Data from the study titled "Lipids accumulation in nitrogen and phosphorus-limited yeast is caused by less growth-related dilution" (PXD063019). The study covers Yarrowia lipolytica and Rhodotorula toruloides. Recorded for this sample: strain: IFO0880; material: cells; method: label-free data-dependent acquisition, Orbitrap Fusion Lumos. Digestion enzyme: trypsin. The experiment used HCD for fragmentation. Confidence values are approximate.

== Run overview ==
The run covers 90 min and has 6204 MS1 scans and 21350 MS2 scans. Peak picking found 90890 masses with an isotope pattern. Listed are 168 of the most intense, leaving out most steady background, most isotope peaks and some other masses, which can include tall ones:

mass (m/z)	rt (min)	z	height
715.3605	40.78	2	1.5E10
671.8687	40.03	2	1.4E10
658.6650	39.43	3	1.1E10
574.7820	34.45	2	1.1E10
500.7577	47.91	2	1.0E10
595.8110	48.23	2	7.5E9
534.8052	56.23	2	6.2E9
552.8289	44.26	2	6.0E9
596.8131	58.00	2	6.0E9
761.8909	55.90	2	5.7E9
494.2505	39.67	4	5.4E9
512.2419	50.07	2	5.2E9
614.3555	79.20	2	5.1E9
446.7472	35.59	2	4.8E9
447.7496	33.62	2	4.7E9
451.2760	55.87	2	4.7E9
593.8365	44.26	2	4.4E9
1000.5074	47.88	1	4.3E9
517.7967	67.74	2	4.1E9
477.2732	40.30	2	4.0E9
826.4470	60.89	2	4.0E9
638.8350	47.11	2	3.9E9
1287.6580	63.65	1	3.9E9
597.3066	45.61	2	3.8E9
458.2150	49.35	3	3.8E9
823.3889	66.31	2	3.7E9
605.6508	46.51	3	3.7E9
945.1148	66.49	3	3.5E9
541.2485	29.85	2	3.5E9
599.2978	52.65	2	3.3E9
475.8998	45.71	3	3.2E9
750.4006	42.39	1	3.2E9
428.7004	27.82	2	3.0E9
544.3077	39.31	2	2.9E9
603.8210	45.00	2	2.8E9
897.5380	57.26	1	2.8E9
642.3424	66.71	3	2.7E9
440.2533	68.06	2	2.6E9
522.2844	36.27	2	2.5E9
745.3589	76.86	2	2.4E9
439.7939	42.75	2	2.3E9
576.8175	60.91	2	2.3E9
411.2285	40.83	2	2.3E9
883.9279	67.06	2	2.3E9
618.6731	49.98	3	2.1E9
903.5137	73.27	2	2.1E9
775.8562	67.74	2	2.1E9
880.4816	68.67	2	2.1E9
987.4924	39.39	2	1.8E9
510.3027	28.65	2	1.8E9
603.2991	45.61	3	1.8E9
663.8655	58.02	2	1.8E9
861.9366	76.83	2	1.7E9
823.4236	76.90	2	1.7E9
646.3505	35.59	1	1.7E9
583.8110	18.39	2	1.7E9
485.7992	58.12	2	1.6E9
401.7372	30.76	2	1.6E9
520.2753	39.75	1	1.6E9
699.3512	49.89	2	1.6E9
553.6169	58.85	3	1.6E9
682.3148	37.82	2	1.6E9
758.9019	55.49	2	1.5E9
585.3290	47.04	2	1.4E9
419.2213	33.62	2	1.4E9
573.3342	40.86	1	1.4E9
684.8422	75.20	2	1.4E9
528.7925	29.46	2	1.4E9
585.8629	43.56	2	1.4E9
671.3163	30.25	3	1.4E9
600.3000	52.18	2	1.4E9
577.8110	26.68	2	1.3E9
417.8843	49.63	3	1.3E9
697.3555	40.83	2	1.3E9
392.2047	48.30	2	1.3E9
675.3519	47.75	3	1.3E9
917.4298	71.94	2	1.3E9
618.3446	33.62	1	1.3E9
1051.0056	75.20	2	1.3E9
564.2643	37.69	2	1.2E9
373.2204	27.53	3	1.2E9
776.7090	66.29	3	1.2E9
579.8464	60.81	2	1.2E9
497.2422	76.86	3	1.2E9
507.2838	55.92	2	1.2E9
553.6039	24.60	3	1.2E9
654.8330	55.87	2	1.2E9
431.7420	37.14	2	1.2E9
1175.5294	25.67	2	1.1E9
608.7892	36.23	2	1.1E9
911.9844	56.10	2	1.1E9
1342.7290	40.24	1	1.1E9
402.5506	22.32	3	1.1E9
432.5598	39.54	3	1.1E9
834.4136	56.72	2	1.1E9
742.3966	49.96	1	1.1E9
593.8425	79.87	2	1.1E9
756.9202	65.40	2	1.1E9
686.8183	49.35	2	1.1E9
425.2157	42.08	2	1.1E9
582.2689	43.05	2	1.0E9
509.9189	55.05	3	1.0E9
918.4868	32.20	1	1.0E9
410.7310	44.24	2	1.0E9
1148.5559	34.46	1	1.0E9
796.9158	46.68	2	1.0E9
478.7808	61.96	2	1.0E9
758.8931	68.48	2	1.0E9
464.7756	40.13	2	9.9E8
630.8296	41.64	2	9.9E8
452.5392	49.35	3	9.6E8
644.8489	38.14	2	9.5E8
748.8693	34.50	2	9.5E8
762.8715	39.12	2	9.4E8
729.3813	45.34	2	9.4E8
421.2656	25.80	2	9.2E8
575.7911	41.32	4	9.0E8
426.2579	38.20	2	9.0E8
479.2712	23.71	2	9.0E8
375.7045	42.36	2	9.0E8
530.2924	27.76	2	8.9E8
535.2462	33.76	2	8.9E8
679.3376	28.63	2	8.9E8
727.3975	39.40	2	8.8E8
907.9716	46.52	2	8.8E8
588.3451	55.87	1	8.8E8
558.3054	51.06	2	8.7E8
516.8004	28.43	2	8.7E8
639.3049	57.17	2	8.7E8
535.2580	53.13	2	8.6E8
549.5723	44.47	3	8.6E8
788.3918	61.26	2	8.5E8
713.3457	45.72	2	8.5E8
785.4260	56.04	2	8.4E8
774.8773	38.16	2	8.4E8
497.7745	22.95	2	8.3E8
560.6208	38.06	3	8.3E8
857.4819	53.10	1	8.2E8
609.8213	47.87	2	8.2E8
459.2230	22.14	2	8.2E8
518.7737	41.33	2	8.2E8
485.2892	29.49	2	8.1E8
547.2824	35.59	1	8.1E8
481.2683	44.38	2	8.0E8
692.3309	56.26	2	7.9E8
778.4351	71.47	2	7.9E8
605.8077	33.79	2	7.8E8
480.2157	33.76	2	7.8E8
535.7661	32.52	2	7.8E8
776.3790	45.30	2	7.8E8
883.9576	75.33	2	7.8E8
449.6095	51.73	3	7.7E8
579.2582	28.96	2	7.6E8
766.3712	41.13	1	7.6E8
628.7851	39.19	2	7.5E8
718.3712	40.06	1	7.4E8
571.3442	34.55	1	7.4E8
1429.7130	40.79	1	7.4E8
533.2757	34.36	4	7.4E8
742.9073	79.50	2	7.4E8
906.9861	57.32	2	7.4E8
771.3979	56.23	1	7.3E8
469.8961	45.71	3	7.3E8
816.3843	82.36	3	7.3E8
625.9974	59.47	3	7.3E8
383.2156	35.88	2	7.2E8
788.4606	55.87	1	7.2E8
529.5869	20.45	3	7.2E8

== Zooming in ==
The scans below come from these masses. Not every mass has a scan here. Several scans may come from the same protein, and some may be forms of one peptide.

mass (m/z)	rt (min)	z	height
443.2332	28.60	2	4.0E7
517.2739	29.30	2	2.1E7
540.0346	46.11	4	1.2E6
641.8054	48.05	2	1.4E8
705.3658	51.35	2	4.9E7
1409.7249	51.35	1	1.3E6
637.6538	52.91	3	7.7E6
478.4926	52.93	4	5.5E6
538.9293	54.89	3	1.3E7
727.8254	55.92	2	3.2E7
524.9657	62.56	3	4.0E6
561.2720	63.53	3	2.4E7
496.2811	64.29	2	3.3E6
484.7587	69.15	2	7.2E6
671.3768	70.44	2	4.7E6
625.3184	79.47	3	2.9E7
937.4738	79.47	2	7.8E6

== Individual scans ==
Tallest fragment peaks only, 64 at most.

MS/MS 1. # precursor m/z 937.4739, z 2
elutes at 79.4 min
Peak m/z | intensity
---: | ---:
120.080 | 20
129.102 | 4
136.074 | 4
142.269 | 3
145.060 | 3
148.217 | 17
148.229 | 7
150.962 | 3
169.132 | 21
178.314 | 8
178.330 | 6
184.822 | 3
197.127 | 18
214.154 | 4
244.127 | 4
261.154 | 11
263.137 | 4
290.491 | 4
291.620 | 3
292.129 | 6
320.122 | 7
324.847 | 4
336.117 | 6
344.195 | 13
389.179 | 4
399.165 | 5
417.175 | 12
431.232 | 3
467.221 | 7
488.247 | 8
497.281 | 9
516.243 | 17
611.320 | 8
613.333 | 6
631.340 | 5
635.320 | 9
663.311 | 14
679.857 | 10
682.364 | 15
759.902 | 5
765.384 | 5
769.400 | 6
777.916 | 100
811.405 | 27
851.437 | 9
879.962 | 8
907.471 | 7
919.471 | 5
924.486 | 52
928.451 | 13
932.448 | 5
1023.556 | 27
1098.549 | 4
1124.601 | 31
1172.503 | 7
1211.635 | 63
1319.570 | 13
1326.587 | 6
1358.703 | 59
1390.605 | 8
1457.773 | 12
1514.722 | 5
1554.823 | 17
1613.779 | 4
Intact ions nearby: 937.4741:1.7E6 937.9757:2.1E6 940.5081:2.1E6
Peptide call: N(+0.98)GFPVFSTVIEANHVNK
Confidence: 99%
From: DNA replication licensing factor MCM2 (FGENESH: predicted gene_10.145, A0A0K3CL78)
Peak labels: {"120.080": "imm(F)", "129.102": "y1-18", "145.060": "a2", "169.132": "int PV-28", "197.127": "int PV", "244.127": "y2-17", "261.154": "y2", "292.129": "a3", "320.122": "b3", "344.195": "int FPV", "389.179": "a4", "399.165": "b4-18", "417.175": "b4", "488.247": "a5", "497.281": "y4", "516.243": "b5", "611.320": "y5", "631.340": "int PVFSTV", "635.320": "a6", "663.311": "b6", "679.857": "y12^2", "682.364": "y6", "769.400": "y14-17^2", "777.916": "y14^2", "811.405": "y7", "879.962": "y16^2", "924.486": "y8", "932.448": "b9-18", "1023.556": "y9", "1124.601": "y10", "1211.635": "y11", "1358.703": "y12", "1457.773": "y13", "1514.722": "b14", "1554.823": "y14", "1613.779": "b15"}

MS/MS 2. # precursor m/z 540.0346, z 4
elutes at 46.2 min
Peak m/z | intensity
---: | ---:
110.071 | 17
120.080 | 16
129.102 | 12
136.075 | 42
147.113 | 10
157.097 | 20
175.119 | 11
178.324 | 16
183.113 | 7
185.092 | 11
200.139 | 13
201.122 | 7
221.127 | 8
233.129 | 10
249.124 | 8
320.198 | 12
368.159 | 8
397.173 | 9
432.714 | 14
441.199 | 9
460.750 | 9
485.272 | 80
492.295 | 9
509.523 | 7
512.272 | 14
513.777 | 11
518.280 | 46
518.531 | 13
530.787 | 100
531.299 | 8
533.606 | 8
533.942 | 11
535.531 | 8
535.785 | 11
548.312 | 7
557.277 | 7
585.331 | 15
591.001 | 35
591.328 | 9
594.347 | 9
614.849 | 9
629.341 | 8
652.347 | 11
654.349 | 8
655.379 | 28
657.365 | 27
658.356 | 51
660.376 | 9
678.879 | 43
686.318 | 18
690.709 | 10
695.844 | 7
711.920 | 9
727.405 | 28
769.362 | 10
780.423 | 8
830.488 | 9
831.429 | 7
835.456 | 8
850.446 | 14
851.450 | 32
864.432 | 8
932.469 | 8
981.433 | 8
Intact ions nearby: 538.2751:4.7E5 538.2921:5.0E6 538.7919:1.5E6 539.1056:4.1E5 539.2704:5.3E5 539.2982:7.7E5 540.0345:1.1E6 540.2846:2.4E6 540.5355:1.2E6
Peptide call: SPSDPNHLTIFINSHRPPK
Confidence: 99%
From: FGENESH: predicted gene_6.509 protein (FGENESH: predicted gene_6.509, A0A0K3CKI8)
Peak labels: {"110.071": "imm(H)", "120.080": "imm(F)", "129.102": "y1-18", "147.113": "y1", "157.097": "a2", "185.092": "b2", "368.159": "b7^2", "397.173": "int PSDP", "518.280": "y18^4", "518.531": "y18^4 M+1", "535.531": "p-18^4", "535.785": "p-17^4", "548.312": "y9^2", "591.001": "y15^3", "629.341": "y16^3", "655.379": "y11^2", "658.356": "y17^3", "690.709": "y18^3", "711.920": "y12^2", "835.456": "y7"}

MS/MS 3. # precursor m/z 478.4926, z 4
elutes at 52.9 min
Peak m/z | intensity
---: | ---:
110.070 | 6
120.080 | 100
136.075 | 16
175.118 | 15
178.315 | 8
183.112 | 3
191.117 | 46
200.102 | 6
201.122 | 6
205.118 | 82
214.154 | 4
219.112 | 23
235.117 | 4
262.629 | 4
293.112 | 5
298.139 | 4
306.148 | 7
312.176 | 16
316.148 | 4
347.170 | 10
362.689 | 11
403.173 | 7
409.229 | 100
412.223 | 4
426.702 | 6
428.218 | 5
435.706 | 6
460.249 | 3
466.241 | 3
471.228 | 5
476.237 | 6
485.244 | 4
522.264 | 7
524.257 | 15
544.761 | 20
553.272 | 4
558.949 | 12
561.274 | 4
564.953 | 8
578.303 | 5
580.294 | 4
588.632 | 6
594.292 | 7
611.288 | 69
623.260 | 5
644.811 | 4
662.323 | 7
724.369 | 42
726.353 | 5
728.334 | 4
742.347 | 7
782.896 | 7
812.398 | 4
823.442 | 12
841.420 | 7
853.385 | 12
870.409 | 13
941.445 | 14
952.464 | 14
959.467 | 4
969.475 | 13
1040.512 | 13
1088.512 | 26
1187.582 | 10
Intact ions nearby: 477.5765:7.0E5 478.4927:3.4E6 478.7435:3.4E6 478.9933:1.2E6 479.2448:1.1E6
Peptide call: FAQIQHAYEVLSDPHR
Confidence: 99%
From: J domain-containing protein (FGENESH: predicted gene_10.206, A0A0K3CKN5)
Peak labels: {"110.070": "imm(H)", "120.080": "imm(F)", "136.075": "imm(Y)", "175.118": "y1", "183.112": "int LS-18", "191.117": "a2", "200.102": "int AQ", "201.122": "int LS", "205.118": "y3^2", "219.112": "b2", "235.117": "int PH", "262.629": "y4^2", "293.112": "int YE", "298.139": "int LSD-18", "306.148": "y5^2", "312.176": "y2", "316.148": "int LSD", "347.170": "b3", "362.689": "y6^2", "409.229": "y3", "412.223": "y7^2", "460.249": "b4", "471.228": "b8-18^2", "522.264": "y13^3", "524.257": "y4", "544.761": "b9^2", "564.953": "y14^3", "588.632": "y15^3", "594.292": "b10^2", "611.288": "y5", "662.323": "y11^2", "724.369": "y6", "726.353": "y12^2", "782.896": "y13^2", "823.442": "y7", "959.467": "b8", "1088.512": "b9", "1187.582": "b10"}

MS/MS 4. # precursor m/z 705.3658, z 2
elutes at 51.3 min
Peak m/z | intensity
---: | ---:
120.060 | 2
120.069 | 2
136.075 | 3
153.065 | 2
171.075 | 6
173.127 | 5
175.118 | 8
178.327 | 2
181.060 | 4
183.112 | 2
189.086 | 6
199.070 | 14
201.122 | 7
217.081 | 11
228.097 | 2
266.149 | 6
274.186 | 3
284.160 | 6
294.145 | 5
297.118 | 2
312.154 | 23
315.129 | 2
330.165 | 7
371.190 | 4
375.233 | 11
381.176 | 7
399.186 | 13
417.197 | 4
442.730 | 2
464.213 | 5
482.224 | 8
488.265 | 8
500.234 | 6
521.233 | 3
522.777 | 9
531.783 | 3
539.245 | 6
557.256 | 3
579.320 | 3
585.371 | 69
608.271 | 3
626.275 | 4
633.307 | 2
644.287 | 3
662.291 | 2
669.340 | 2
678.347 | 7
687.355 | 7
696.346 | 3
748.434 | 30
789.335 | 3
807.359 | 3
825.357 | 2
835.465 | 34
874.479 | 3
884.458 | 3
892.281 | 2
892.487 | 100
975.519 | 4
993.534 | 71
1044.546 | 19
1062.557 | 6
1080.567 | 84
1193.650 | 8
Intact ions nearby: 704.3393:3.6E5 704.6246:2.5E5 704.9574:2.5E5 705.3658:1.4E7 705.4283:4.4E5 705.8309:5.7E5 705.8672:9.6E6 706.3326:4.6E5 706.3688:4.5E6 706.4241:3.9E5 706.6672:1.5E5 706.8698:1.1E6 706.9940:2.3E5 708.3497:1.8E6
Peptide call: ESLSTGSYPITVR
Confidence: 99%
From: DNA replication licensing factor MCM2 (FGENESH: predicted gene_10.145, A0A0K3CL78)
Peak labels: {"136.075": "imm(Y)", "173.127": "int SL-28", "175.118": "y1", "183.112": "int SL-18", "189.086": "a2", "199.070": "b2-18", "201.122": "int SL", "217.081": "b2", "274.186": "y2", "312.154": "b3-18", "330.165": "b3", "375.233": "y3", "399.186": "b4-18", "417.197": "b4", "488.265": "y9-18^2", "500.234": "b5-18", "531.783": "y10-18^2", "557.256": "b6-18", "585.371": "y5", "644.287": "b7-18", "748.434": "y6", "825.357": "b8", "835.465": "y7", "874.479": "y8-18", "892.487": "y8", "975.519": "y9-18", "993.534": "y9", "1062.557": "y10-18", "1080.567": "y10", "1193.650": "y11"}

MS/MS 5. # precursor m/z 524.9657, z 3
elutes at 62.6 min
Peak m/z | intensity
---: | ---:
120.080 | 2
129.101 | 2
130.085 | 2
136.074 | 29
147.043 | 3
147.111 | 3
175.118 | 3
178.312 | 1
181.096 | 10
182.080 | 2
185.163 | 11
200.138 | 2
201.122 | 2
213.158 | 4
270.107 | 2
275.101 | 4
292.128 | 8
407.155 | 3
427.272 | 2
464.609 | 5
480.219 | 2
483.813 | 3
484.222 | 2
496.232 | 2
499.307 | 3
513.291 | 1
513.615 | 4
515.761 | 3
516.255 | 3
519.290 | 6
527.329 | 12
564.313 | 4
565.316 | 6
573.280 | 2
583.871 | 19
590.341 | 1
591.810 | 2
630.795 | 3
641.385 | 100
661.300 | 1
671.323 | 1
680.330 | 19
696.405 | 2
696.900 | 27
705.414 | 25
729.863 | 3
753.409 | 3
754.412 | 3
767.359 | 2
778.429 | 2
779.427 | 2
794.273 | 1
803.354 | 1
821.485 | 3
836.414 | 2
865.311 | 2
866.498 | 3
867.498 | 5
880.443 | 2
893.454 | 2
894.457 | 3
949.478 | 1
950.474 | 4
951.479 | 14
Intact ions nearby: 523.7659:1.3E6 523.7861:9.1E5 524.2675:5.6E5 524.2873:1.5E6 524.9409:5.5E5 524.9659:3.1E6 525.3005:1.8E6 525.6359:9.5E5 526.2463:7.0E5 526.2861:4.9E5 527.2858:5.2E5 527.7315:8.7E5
Peptide call: YQDLSLQILPARR
Confidence: 99%
From: Geranylgeranyl transferase type-2 subunit alpha (FGENESH: predicted gene_6.149, A0A0K3CJM8)
Peak labels: {"136.074": "imm(Y)", "175.118": "y1", "201.122": "int LS", "275.101": "b2-17", "292.128": "b2", "407.155": "b3", "427.272": "y7^2", "483.813": "y8^2", "499.307": "y4", "519.290": "p-17^3", "527.329": "y9^2", "583.871": "y10^2", "641.385": "y11^2", "696.405": "y12-18^2", "696.900": "y12-17^2", "705.414": "y12^2"}

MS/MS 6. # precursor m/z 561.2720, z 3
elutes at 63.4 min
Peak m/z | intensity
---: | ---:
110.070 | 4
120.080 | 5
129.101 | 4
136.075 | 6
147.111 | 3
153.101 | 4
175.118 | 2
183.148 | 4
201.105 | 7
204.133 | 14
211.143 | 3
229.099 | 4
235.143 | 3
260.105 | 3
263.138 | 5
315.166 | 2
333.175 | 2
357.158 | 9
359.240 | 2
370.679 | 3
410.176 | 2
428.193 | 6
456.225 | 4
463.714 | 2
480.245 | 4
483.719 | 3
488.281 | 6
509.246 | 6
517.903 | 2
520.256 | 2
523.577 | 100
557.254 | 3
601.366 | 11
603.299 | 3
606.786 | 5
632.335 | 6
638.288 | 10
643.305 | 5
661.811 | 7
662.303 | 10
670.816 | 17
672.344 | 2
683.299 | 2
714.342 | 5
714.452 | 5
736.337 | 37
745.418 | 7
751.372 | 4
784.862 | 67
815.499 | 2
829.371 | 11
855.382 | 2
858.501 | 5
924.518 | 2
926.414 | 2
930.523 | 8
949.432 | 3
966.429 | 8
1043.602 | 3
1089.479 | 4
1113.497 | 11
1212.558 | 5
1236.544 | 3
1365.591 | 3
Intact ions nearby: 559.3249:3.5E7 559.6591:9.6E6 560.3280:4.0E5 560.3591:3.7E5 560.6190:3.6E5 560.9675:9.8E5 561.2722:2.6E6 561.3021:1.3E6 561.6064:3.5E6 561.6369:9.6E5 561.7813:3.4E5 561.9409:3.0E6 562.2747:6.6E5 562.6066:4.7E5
Peptide call: IPMQVFHDAYFEGK
Confidence: 99%
From: sphingolipid C(9)-methyltransferase (FGENESH: predicted gene_12.116, A0A0K3CNN6)
Peak labels: {"110.070": "imm(H)", "120.080": "imm(F)", "129.101": "y1-18", "136.075": "imm(Y)", "147.111": "y1", "183.148": "a2", "201.105": "int PM-28", "204.133": "y2", "211.143": "b2", "229.099": "int PM", "260.105": "int MQ", "315.166": "y3-18", "333.175": "y3", "357.158": "int PMQ", "456.225": "int PMQV", "480.245": "y4", "483.719": "y8^2", "520.256": "b9^2", "523.577": "y13^3", "557.254": "y9^2", "603.299": "int PMQVF", "606.786": "y10^2", "643.305": "y5", "661.811": "y11-18^2", "662.303": "y11-17^2", "670.816": "y11^2", "714.342": "y6", "736.337": "y12^2", "784.862": "y13^2", "829.371": "y7", "966.429": "y8", "1113.497": "y9", "1212.558": "y10"}
Apparently also in the isolation window: HTGNVELDTIIEIAR, 3+, precursor 560.97. Ions: y1 175.118, y3 359.240, b4 410.176, y4 488.281, b5 509.246, y5 601.366, b6 638.288, y6 714.452, b7 751.372, y7 815.499, y8 930.523, y9 1043.602

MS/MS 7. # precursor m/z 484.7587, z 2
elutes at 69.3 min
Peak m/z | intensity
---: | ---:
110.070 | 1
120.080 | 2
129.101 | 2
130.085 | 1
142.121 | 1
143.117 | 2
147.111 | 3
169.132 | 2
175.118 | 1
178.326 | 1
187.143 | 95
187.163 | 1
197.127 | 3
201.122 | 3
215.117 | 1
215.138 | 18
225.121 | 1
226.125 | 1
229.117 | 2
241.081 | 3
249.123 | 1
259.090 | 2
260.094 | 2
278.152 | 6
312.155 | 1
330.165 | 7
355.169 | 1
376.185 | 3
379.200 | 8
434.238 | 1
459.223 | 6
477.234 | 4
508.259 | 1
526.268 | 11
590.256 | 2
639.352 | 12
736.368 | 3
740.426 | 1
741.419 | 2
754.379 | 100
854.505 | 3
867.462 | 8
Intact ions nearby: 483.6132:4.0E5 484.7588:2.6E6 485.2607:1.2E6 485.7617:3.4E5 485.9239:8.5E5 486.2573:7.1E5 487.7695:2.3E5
Peptide call: TLDIFTMK
Confidence: 99%
From: FGENESH: predicted gene_6.509 protein (FGENESH: predicted gene_6.509, A0A0K3CKI8)
Peak labels: {"120.080": "imm(F)", "129.101": "y1-18", "130.085": "y1-17", "147.111": "y1", "187.143": "a2", "197.127": "b2-18", "201.122": "int LD-28", "215.138": "b2", "229.117": "int LD", "249.123": "int FT", "278.152": "y2", "312.155": "b3-18", "330.165": "b3", "376.185": "int DIF", "379.200": "y3", "434.238": "y7^2", "477.234": "int DIFT", "508.259": "y4-18", "526.268": "y4", "639.352": "y5", "736.368": "y6-18", "754.379": "y6", "867.462": "y7"}

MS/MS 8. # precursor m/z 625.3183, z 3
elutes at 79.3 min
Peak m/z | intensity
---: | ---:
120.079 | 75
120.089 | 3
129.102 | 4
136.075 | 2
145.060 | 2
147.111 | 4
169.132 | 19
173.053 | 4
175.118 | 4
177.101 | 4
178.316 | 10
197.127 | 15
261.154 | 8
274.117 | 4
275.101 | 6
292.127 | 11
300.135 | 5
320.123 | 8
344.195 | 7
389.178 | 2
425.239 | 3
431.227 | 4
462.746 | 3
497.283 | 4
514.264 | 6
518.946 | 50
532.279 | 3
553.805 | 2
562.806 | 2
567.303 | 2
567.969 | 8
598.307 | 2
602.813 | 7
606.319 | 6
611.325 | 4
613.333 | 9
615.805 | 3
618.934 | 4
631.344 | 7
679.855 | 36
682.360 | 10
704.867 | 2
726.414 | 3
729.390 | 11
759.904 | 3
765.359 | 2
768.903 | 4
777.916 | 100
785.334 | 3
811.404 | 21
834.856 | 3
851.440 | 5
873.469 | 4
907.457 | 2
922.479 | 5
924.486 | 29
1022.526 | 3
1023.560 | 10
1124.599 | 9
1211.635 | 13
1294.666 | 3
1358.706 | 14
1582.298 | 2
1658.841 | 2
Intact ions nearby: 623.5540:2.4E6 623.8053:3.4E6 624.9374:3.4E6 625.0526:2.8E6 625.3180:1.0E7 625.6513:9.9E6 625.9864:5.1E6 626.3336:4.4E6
Same neutral mass as scan 1, in a different charge state and at about the same time. Recurring here: that scan's y7, y8, y9, y10, y11, y12, y12^2 and y14^2.
Peptide call: N(+0.98)GFPVFSTVIEANHVNK
Confidence: 90%
From: DNA replication licensing factor MCM2 (FGENESH: predicted gene_10.145, A0A0K3CL78)
Peak labels: {"120.079": "imm(F)", "129.102": "y1-18", "145.060": "a2", "147.111": "y1", "169.132": "int PV-28", "173.053": "b2", "197.127": "int PV", "261.154": "y2", "292.127": "a3", "320.123": "b3", "344.195": "int FPV", "431.227": "int PVFS", "462.746": "y8^2", "497.283": "y4", "518.946": "y14^3", "553.805": "y10-18^2", "562.806": "y10^2", "567.969": "y15^3", "606.319": "y11^2", "611.325": "y5", "631.344": "int PVFSTV", "679.855": "y12^2", "682.360": "y6", "729.390": "y13^2", "768.903": "y14-18^2", "777.916": "y14^2", "811.404": "y7", "851.440": "y15^2", "907.457": "y8-17", "924.486": "y8", "1023.560": "y9", "1124.599": "y10", "1211.635": "y11", "1358.706": "y12"}

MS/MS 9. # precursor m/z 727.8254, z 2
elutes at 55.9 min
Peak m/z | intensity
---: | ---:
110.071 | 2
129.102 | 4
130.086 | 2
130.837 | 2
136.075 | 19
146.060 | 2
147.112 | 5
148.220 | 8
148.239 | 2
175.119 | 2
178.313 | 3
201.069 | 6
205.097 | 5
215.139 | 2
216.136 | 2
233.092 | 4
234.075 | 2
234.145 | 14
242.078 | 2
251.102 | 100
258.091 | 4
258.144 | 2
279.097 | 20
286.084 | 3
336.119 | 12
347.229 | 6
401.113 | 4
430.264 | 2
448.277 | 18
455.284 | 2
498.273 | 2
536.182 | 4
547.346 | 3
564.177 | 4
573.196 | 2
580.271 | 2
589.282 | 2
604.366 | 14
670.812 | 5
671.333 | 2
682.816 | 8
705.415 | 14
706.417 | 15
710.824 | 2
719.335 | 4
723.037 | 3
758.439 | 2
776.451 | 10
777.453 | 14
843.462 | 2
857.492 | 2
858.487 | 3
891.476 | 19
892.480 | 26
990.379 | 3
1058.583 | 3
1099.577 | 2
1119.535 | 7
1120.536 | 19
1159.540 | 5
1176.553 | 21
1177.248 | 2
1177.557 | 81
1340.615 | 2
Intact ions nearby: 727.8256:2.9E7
Peptide call: N(+0.98)YGC(+125.05)DATGVTLSK
Confidence: 95%
From: sphingolipid C(9)-methyltransferase (FGENESH: predicted gene_12.116, A0A0K3CNN6)
Peak labels: {"129.102": "y1-18", "130.086": "y1-17", "136.075": "imm(Y)", "147.112": "y1", "215.139": "int TL", "216.136": "y2-18", "234.145": "y2", "251.102": "a2", "258.091": "int GC(+125.05)-28", "258.144": "int TGV", "279.097": "b2", "286.084": "int GC(+125.05)", "336.119": "b3", "347.229": "y3", "401.113": "int GC(+125.05)D", "430.264": "y4-18", "448.277": "y4", "536.182": "a4", "547.346": "y5", "564.177": "b4", "580.271": "y11-17^2", "604.366": "y6", "705.415": "y7", "758.439": "y8-18", "776.451": "y8", "891.476": "y9", "1119.535": "y10", "1176.553": "y11"}

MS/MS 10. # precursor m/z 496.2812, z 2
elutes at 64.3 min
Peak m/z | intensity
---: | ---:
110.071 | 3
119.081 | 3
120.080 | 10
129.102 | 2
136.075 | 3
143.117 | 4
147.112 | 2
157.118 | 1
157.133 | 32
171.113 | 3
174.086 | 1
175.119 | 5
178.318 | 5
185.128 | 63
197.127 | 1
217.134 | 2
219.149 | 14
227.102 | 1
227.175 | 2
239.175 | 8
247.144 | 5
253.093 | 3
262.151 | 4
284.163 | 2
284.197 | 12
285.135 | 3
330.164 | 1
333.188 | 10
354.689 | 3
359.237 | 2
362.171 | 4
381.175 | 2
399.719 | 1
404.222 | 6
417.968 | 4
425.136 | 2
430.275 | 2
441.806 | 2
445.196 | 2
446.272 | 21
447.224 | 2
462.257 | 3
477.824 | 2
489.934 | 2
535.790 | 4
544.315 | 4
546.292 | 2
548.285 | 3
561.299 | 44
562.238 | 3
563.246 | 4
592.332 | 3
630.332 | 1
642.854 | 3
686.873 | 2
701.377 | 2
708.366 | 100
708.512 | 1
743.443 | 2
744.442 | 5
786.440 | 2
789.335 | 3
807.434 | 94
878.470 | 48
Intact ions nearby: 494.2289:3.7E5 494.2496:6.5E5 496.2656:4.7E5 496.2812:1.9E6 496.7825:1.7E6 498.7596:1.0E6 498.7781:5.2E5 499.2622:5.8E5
Peptide call: IAVFDLASR
Confidence: 99%
From: FGENESH: predicted gene_6.509 protein (FGENESH: predicted gene_6.509, A0A0K3CKI8)
Peak labels: {"120.080": "imm(F)", "143.117": "int AV-28", "157.133": "a2", "171.113": "int AV", "175.119": "y1", "185.128": "b2", "219.149": "int VF-28", "247.144": "int VF", "262.151": "y2", "284.197": "b3", "333.188": "y3", "354.689": "y6^2", "362.171": "int VFD", "404.222": "y7^2", "446.272": "y4", "447.224": "int FDLA", "546.292": "b5", "561.299": "y5", "708.366": "y6", "807.434": "y7", "878.470": "y8"}

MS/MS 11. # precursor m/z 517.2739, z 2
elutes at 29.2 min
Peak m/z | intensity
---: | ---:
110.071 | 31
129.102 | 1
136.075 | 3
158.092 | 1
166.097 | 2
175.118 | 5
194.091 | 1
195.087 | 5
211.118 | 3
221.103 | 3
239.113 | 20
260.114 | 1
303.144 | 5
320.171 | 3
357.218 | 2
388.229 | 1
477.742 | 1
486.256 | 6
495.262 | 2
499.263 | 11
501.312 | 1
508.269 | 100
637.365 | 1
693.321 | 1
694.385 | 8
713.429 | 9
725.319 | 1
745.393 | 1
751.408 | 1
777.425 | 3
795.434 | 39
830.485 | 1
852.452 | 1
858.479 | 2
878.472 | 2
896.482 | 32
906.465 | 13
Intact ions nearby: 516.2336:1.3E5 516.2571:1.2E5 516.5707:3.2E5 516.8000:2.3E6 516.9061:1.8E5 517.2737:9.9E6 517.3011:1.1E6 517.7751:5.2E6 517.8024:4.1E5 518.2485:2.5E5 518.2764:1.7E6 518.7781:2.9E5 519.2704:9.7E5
Peptide call: HTTGTLTFR
Confidence: 99%
From: J domain-containing protein (FGENESH: predicted gene_10.206, A0A0K3CKN5)
Peak labels: {"110.071": "imm(H)", "158.092": "y1-17", "175.118": "y1", "211.118": "a2", "221.103": "b2-18", "239.113": "b2", "508.269": "p-18^2", "637.365": "y5", "694.385": "y6", "777.425": "y7-18", "795.434": "y7", "878.472": "y8-18", "896.482": "y8"}

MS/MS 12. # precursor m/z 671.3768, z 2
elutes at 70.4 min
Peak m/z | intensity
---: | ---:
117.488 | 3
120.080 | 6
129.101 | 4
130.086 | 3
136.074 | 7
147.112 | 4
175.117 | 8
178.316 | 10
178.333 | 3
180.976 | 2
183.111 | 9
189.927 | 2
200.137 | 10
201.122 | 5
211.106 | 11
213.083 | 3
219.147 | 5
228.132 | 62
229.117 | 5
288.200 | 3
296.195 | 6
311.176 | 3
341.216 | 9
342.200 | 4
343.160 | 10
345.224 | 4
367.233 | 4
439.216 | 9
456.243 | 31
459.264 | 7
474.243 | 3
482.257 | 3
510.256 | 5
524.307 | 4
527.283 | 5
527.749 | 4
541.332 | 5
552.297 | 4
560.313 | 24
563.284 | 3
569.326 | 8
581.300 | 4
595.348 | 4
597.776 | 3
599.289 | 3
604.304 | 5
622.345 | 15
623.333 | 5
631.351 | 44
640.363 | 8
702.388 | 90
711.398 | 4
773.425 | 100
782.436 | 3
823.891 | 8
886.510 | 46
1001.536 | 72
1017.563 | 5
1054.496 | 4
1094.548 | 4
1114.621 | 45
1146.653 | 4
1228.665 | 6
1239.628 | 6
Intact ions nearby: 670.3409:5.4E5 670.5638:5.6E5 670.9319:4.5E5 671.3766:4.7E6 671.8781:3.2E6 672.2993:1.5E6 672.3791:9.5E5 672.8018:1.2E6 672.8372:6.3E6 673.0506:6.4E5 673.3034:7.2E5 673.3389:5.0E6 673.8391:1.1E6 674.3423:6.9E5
Peptide call: LNLDLAAATNGLR
Confidence: 99%
From: FGENESH: predicted gene_6.509 protein (FGENESH: predicted gene_6.509, A0A0K3CKI8)
Peak labels: {"175.117": "y1", "200.137": "a2", "201.122": "int LD-28", "211.106": "b2-17", "228.132": "b2", "229.117": "int LD", "288.200": "y2", "341.216": "b3", "342.200": "int LDL", "343.160": "int NLD", "345.224": "y3", "439.216": "b4-17", "456.243": "b4", "459.264": "y4", "541.332": "a5", "552.297": "b5-17", "560.313": "y5", "569.326": "b5", "622.345": "b6-18", "623.333": "b6-17", "631.351": "y6", "640.363": "b6", "702.388": "y7", "711.398": "b7", "773.425": "y8", "782.436": "b8", "886.510": "y9", "1001.536": "y10", "1114.621": "y11", "1228.665": "y12"}

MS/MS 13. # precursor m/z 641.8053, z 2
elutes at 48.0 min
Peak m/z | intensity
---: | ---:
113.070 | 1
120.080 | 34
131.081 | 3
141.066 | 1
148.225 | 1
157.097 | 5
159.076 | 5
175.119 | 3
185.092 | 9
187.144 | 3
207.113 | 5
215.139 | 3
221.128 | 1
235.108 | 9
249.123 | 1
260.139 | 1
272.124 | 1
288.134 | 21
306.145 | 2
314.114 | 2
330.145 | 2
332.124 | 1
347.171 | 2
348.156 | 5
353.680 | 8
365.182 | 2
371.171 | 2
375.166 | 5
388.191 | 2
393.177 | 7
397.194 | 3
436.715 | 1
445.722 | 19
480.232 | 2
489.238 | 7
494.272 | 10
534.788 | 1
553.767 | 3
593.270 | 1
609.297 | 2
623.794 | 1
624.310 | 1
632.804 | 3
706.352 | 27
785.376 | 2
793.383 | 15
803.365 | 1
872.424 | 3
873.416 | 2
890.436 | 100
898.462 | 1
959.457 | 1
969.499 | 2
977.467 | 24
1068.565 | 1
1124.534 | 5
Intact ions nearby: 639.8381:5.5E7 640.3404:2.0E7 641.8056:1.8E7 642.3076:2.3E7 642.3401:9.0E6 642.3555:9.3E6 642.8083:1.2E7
Peptide call: GTFSPSPDTFAR
Confidence: 99%
From: J domain-containing protein (FGENESH: predicted gene_10.206, A0A0K3CKN5)
Peak labels: {"120.080": "imm(F)", "131.081": "a2", "141.066": "b2-18", "157.097": "int SP-28", "159.076": "b2", "175.119": "y1", "185.092": "int SP", "207.113": "int FS-28", "221.128": "int TF-28", "235.108": "int FS", "249.123": "int TF", "272.124": "int SPS", "288.134": "b3-18", "306.145": "b3", "353.680": "y6^2", "365.182": "a4", "375.166": "b4-18", "388.191": "y7-18^2", "393.177": "b4", "397.194": "y7^2", "436.715": "y8-18^2", "445.722": "y8^2", "480.232": "y9-18^2", "489.238": "y9^2", "494.272": "y4", "553.767": "y10-18^2", "609.297": "y5", "632.804": "p-18^2", "706.352": "y6", "793.383": "y7", "872.424": "y8-18", "873.416": "y8-17", "890.436": "y8", "959.457": "y9-18", "977.467": "y9", "1124.534": "y10"}

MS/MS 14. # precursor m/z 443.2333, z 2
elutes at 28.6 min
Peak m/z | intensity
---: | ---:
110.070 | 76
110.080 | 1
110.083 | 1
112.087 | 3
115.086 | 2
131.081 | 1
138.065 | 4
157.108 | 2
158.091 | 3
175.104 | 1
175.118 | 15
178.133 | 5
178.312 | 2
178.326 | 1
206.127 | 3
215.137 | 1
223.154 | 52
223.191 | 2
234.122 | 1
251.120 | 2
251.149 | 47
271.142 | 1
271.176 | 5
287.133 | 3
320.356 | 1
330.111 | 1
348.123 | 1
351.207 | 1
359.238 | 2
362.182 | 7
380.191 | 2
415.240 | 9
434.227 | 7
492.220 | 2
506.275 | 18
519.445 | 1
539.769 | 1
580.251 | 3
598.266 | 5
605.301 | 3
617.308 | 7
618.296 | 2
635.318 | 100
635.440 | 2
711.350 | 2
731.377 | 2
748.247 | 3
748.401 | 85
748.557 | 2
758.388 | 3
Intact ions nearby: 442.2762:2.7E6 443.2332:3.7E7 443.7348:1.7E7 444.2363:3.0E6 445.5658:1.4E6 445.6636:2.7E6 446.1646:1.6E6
Peptide call: HLESMIR
Confidence: 99%
From: DNA replication licensing factor MCM2 (FGENESH: predicted gene_10.145, A0A0K3CL78)
Peak labels: {"110.070": "imm(H)", "112.087": "imm(R-17)", "157.108": "y1-18", "158.091": "y1-17", "175.118": "y1", "223.154": "a2", "251.149": "b2", "271.176": "y2-17", "330.111": "int ESM-18", "348.123": "int ESM", "362.182": "b3-18", "380.191": "b3", "434.227": "p-18^2", "506.275": "y4", "580.251": "b5-18", "598.266": "b5", "617.308": "y5-18", "618.296": "y5-17", "635.318": "y5", "711.350": "b6", "731.377": "y6-17", "748.401": "y6"}

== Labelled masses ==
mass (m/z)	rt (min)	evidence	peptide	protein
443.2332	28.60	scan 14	HLESMIR	DNA replication licensing factor MCM2 (A0A0K3CL78)
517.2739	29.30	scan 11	HTTGTLTFR	J domain-containing protein (A0A0K3CKN5)
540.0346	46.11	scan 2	SPSDPNHLTIFINSHRPPK	FGENESH: predicted gene_6.509 protein (A0A0K3CKI8)
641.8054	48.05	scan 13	GTFSPSPDTFAR	J domain-containing protein (A0A0K3CKN5)
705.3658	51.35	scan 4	ESLSTGSYPITVR	DNA replication licensing factor MCM2 (A0A0K3CL78)
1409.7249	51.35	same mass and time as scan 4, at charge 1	ESLSTGSYPITVR	DNA replication licensing factor MCM2 (A0A0K3CL78)
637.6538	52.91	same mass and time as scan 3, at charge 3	FAQIQHAYEVLSDPHR	J domain-containing protein (A0A0K3CKN5)
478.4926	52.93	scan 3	FAQIQHAYEVLSDPHR	J domain-containing protein (A0A0K3CKN5)
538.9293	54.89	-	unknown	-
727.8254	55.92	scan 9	N(+0.98)YGC(+125.05)DATGVTLSK	sphingolipid C(9)-methyltransferase (A0A0K3CNN6)
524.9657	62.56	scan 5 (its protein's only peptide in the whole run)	YQDLSLQILPARR	Geranylgeranyl transferase type-2 subunit alpha (A0A0K3CJM8) (rests on one peptide)
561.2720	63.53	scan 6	IPMQVFHDAYFEGK	sphingolipid C(9)-methyltransferase (A0A0K3CNN6)
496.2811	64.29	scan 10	IAVFDLASR	FGENESH: predicted gene_6.509 protein (A0A0K3CKI8)
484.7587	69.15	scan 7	TLDIFTMK	FGENESH: predicted gene_6.509 protein (A0A0K3CKI8)
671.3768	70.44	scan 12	LNLDLAAATNGLR	FGENESH: predicted gene_6.509 protein (A0A0K3CKI8)
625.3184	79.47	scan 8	N(+0.98)GFPVFSTVIEANHVNK	DNA replication licensing factor MCM2 (A0A0K3CL78)
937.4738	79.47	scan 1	N(+0.98)GFPVFSTVIEANHVNK	DNA replication licensing factor MCM2 (A0A0K3CL78)

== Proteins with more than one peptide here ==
- Scans 1, 4, 8 and 14: 3 peptides of DNA replication licensing factor MCM2 (FGENESH: predicted gene_10.145, A0A0K3CL78). These scans cover residues 413-429 and 729-748 of its 880 residues.
- Scans 2, 7, 10 and 12: 4 peptides of FGENESH: predicted gene_6.509 protein (FGENESH: predicted gene_6.509, A0A0K3CKI8). These scans cover residues 513-525, 589-596, 1262-1270 and 1297-1315 of its 1557 residues.
- Scans 3, 11 and 13: 3 peptides of J domain-containing protein (FGENESH: predicted gene_10.206, A0A0K3CKN5). These scans cover residues 94-109, 265-276 and 301-309 of its 612 residues.
- Scans 6 and 9: 2 peptides of sphingolipid C(9)-methyltransferase (FGENESH: predicted gene_12.116, A0A0K3CNN6). These scans cover residues 120-133 and 258-270 of its 484 residues.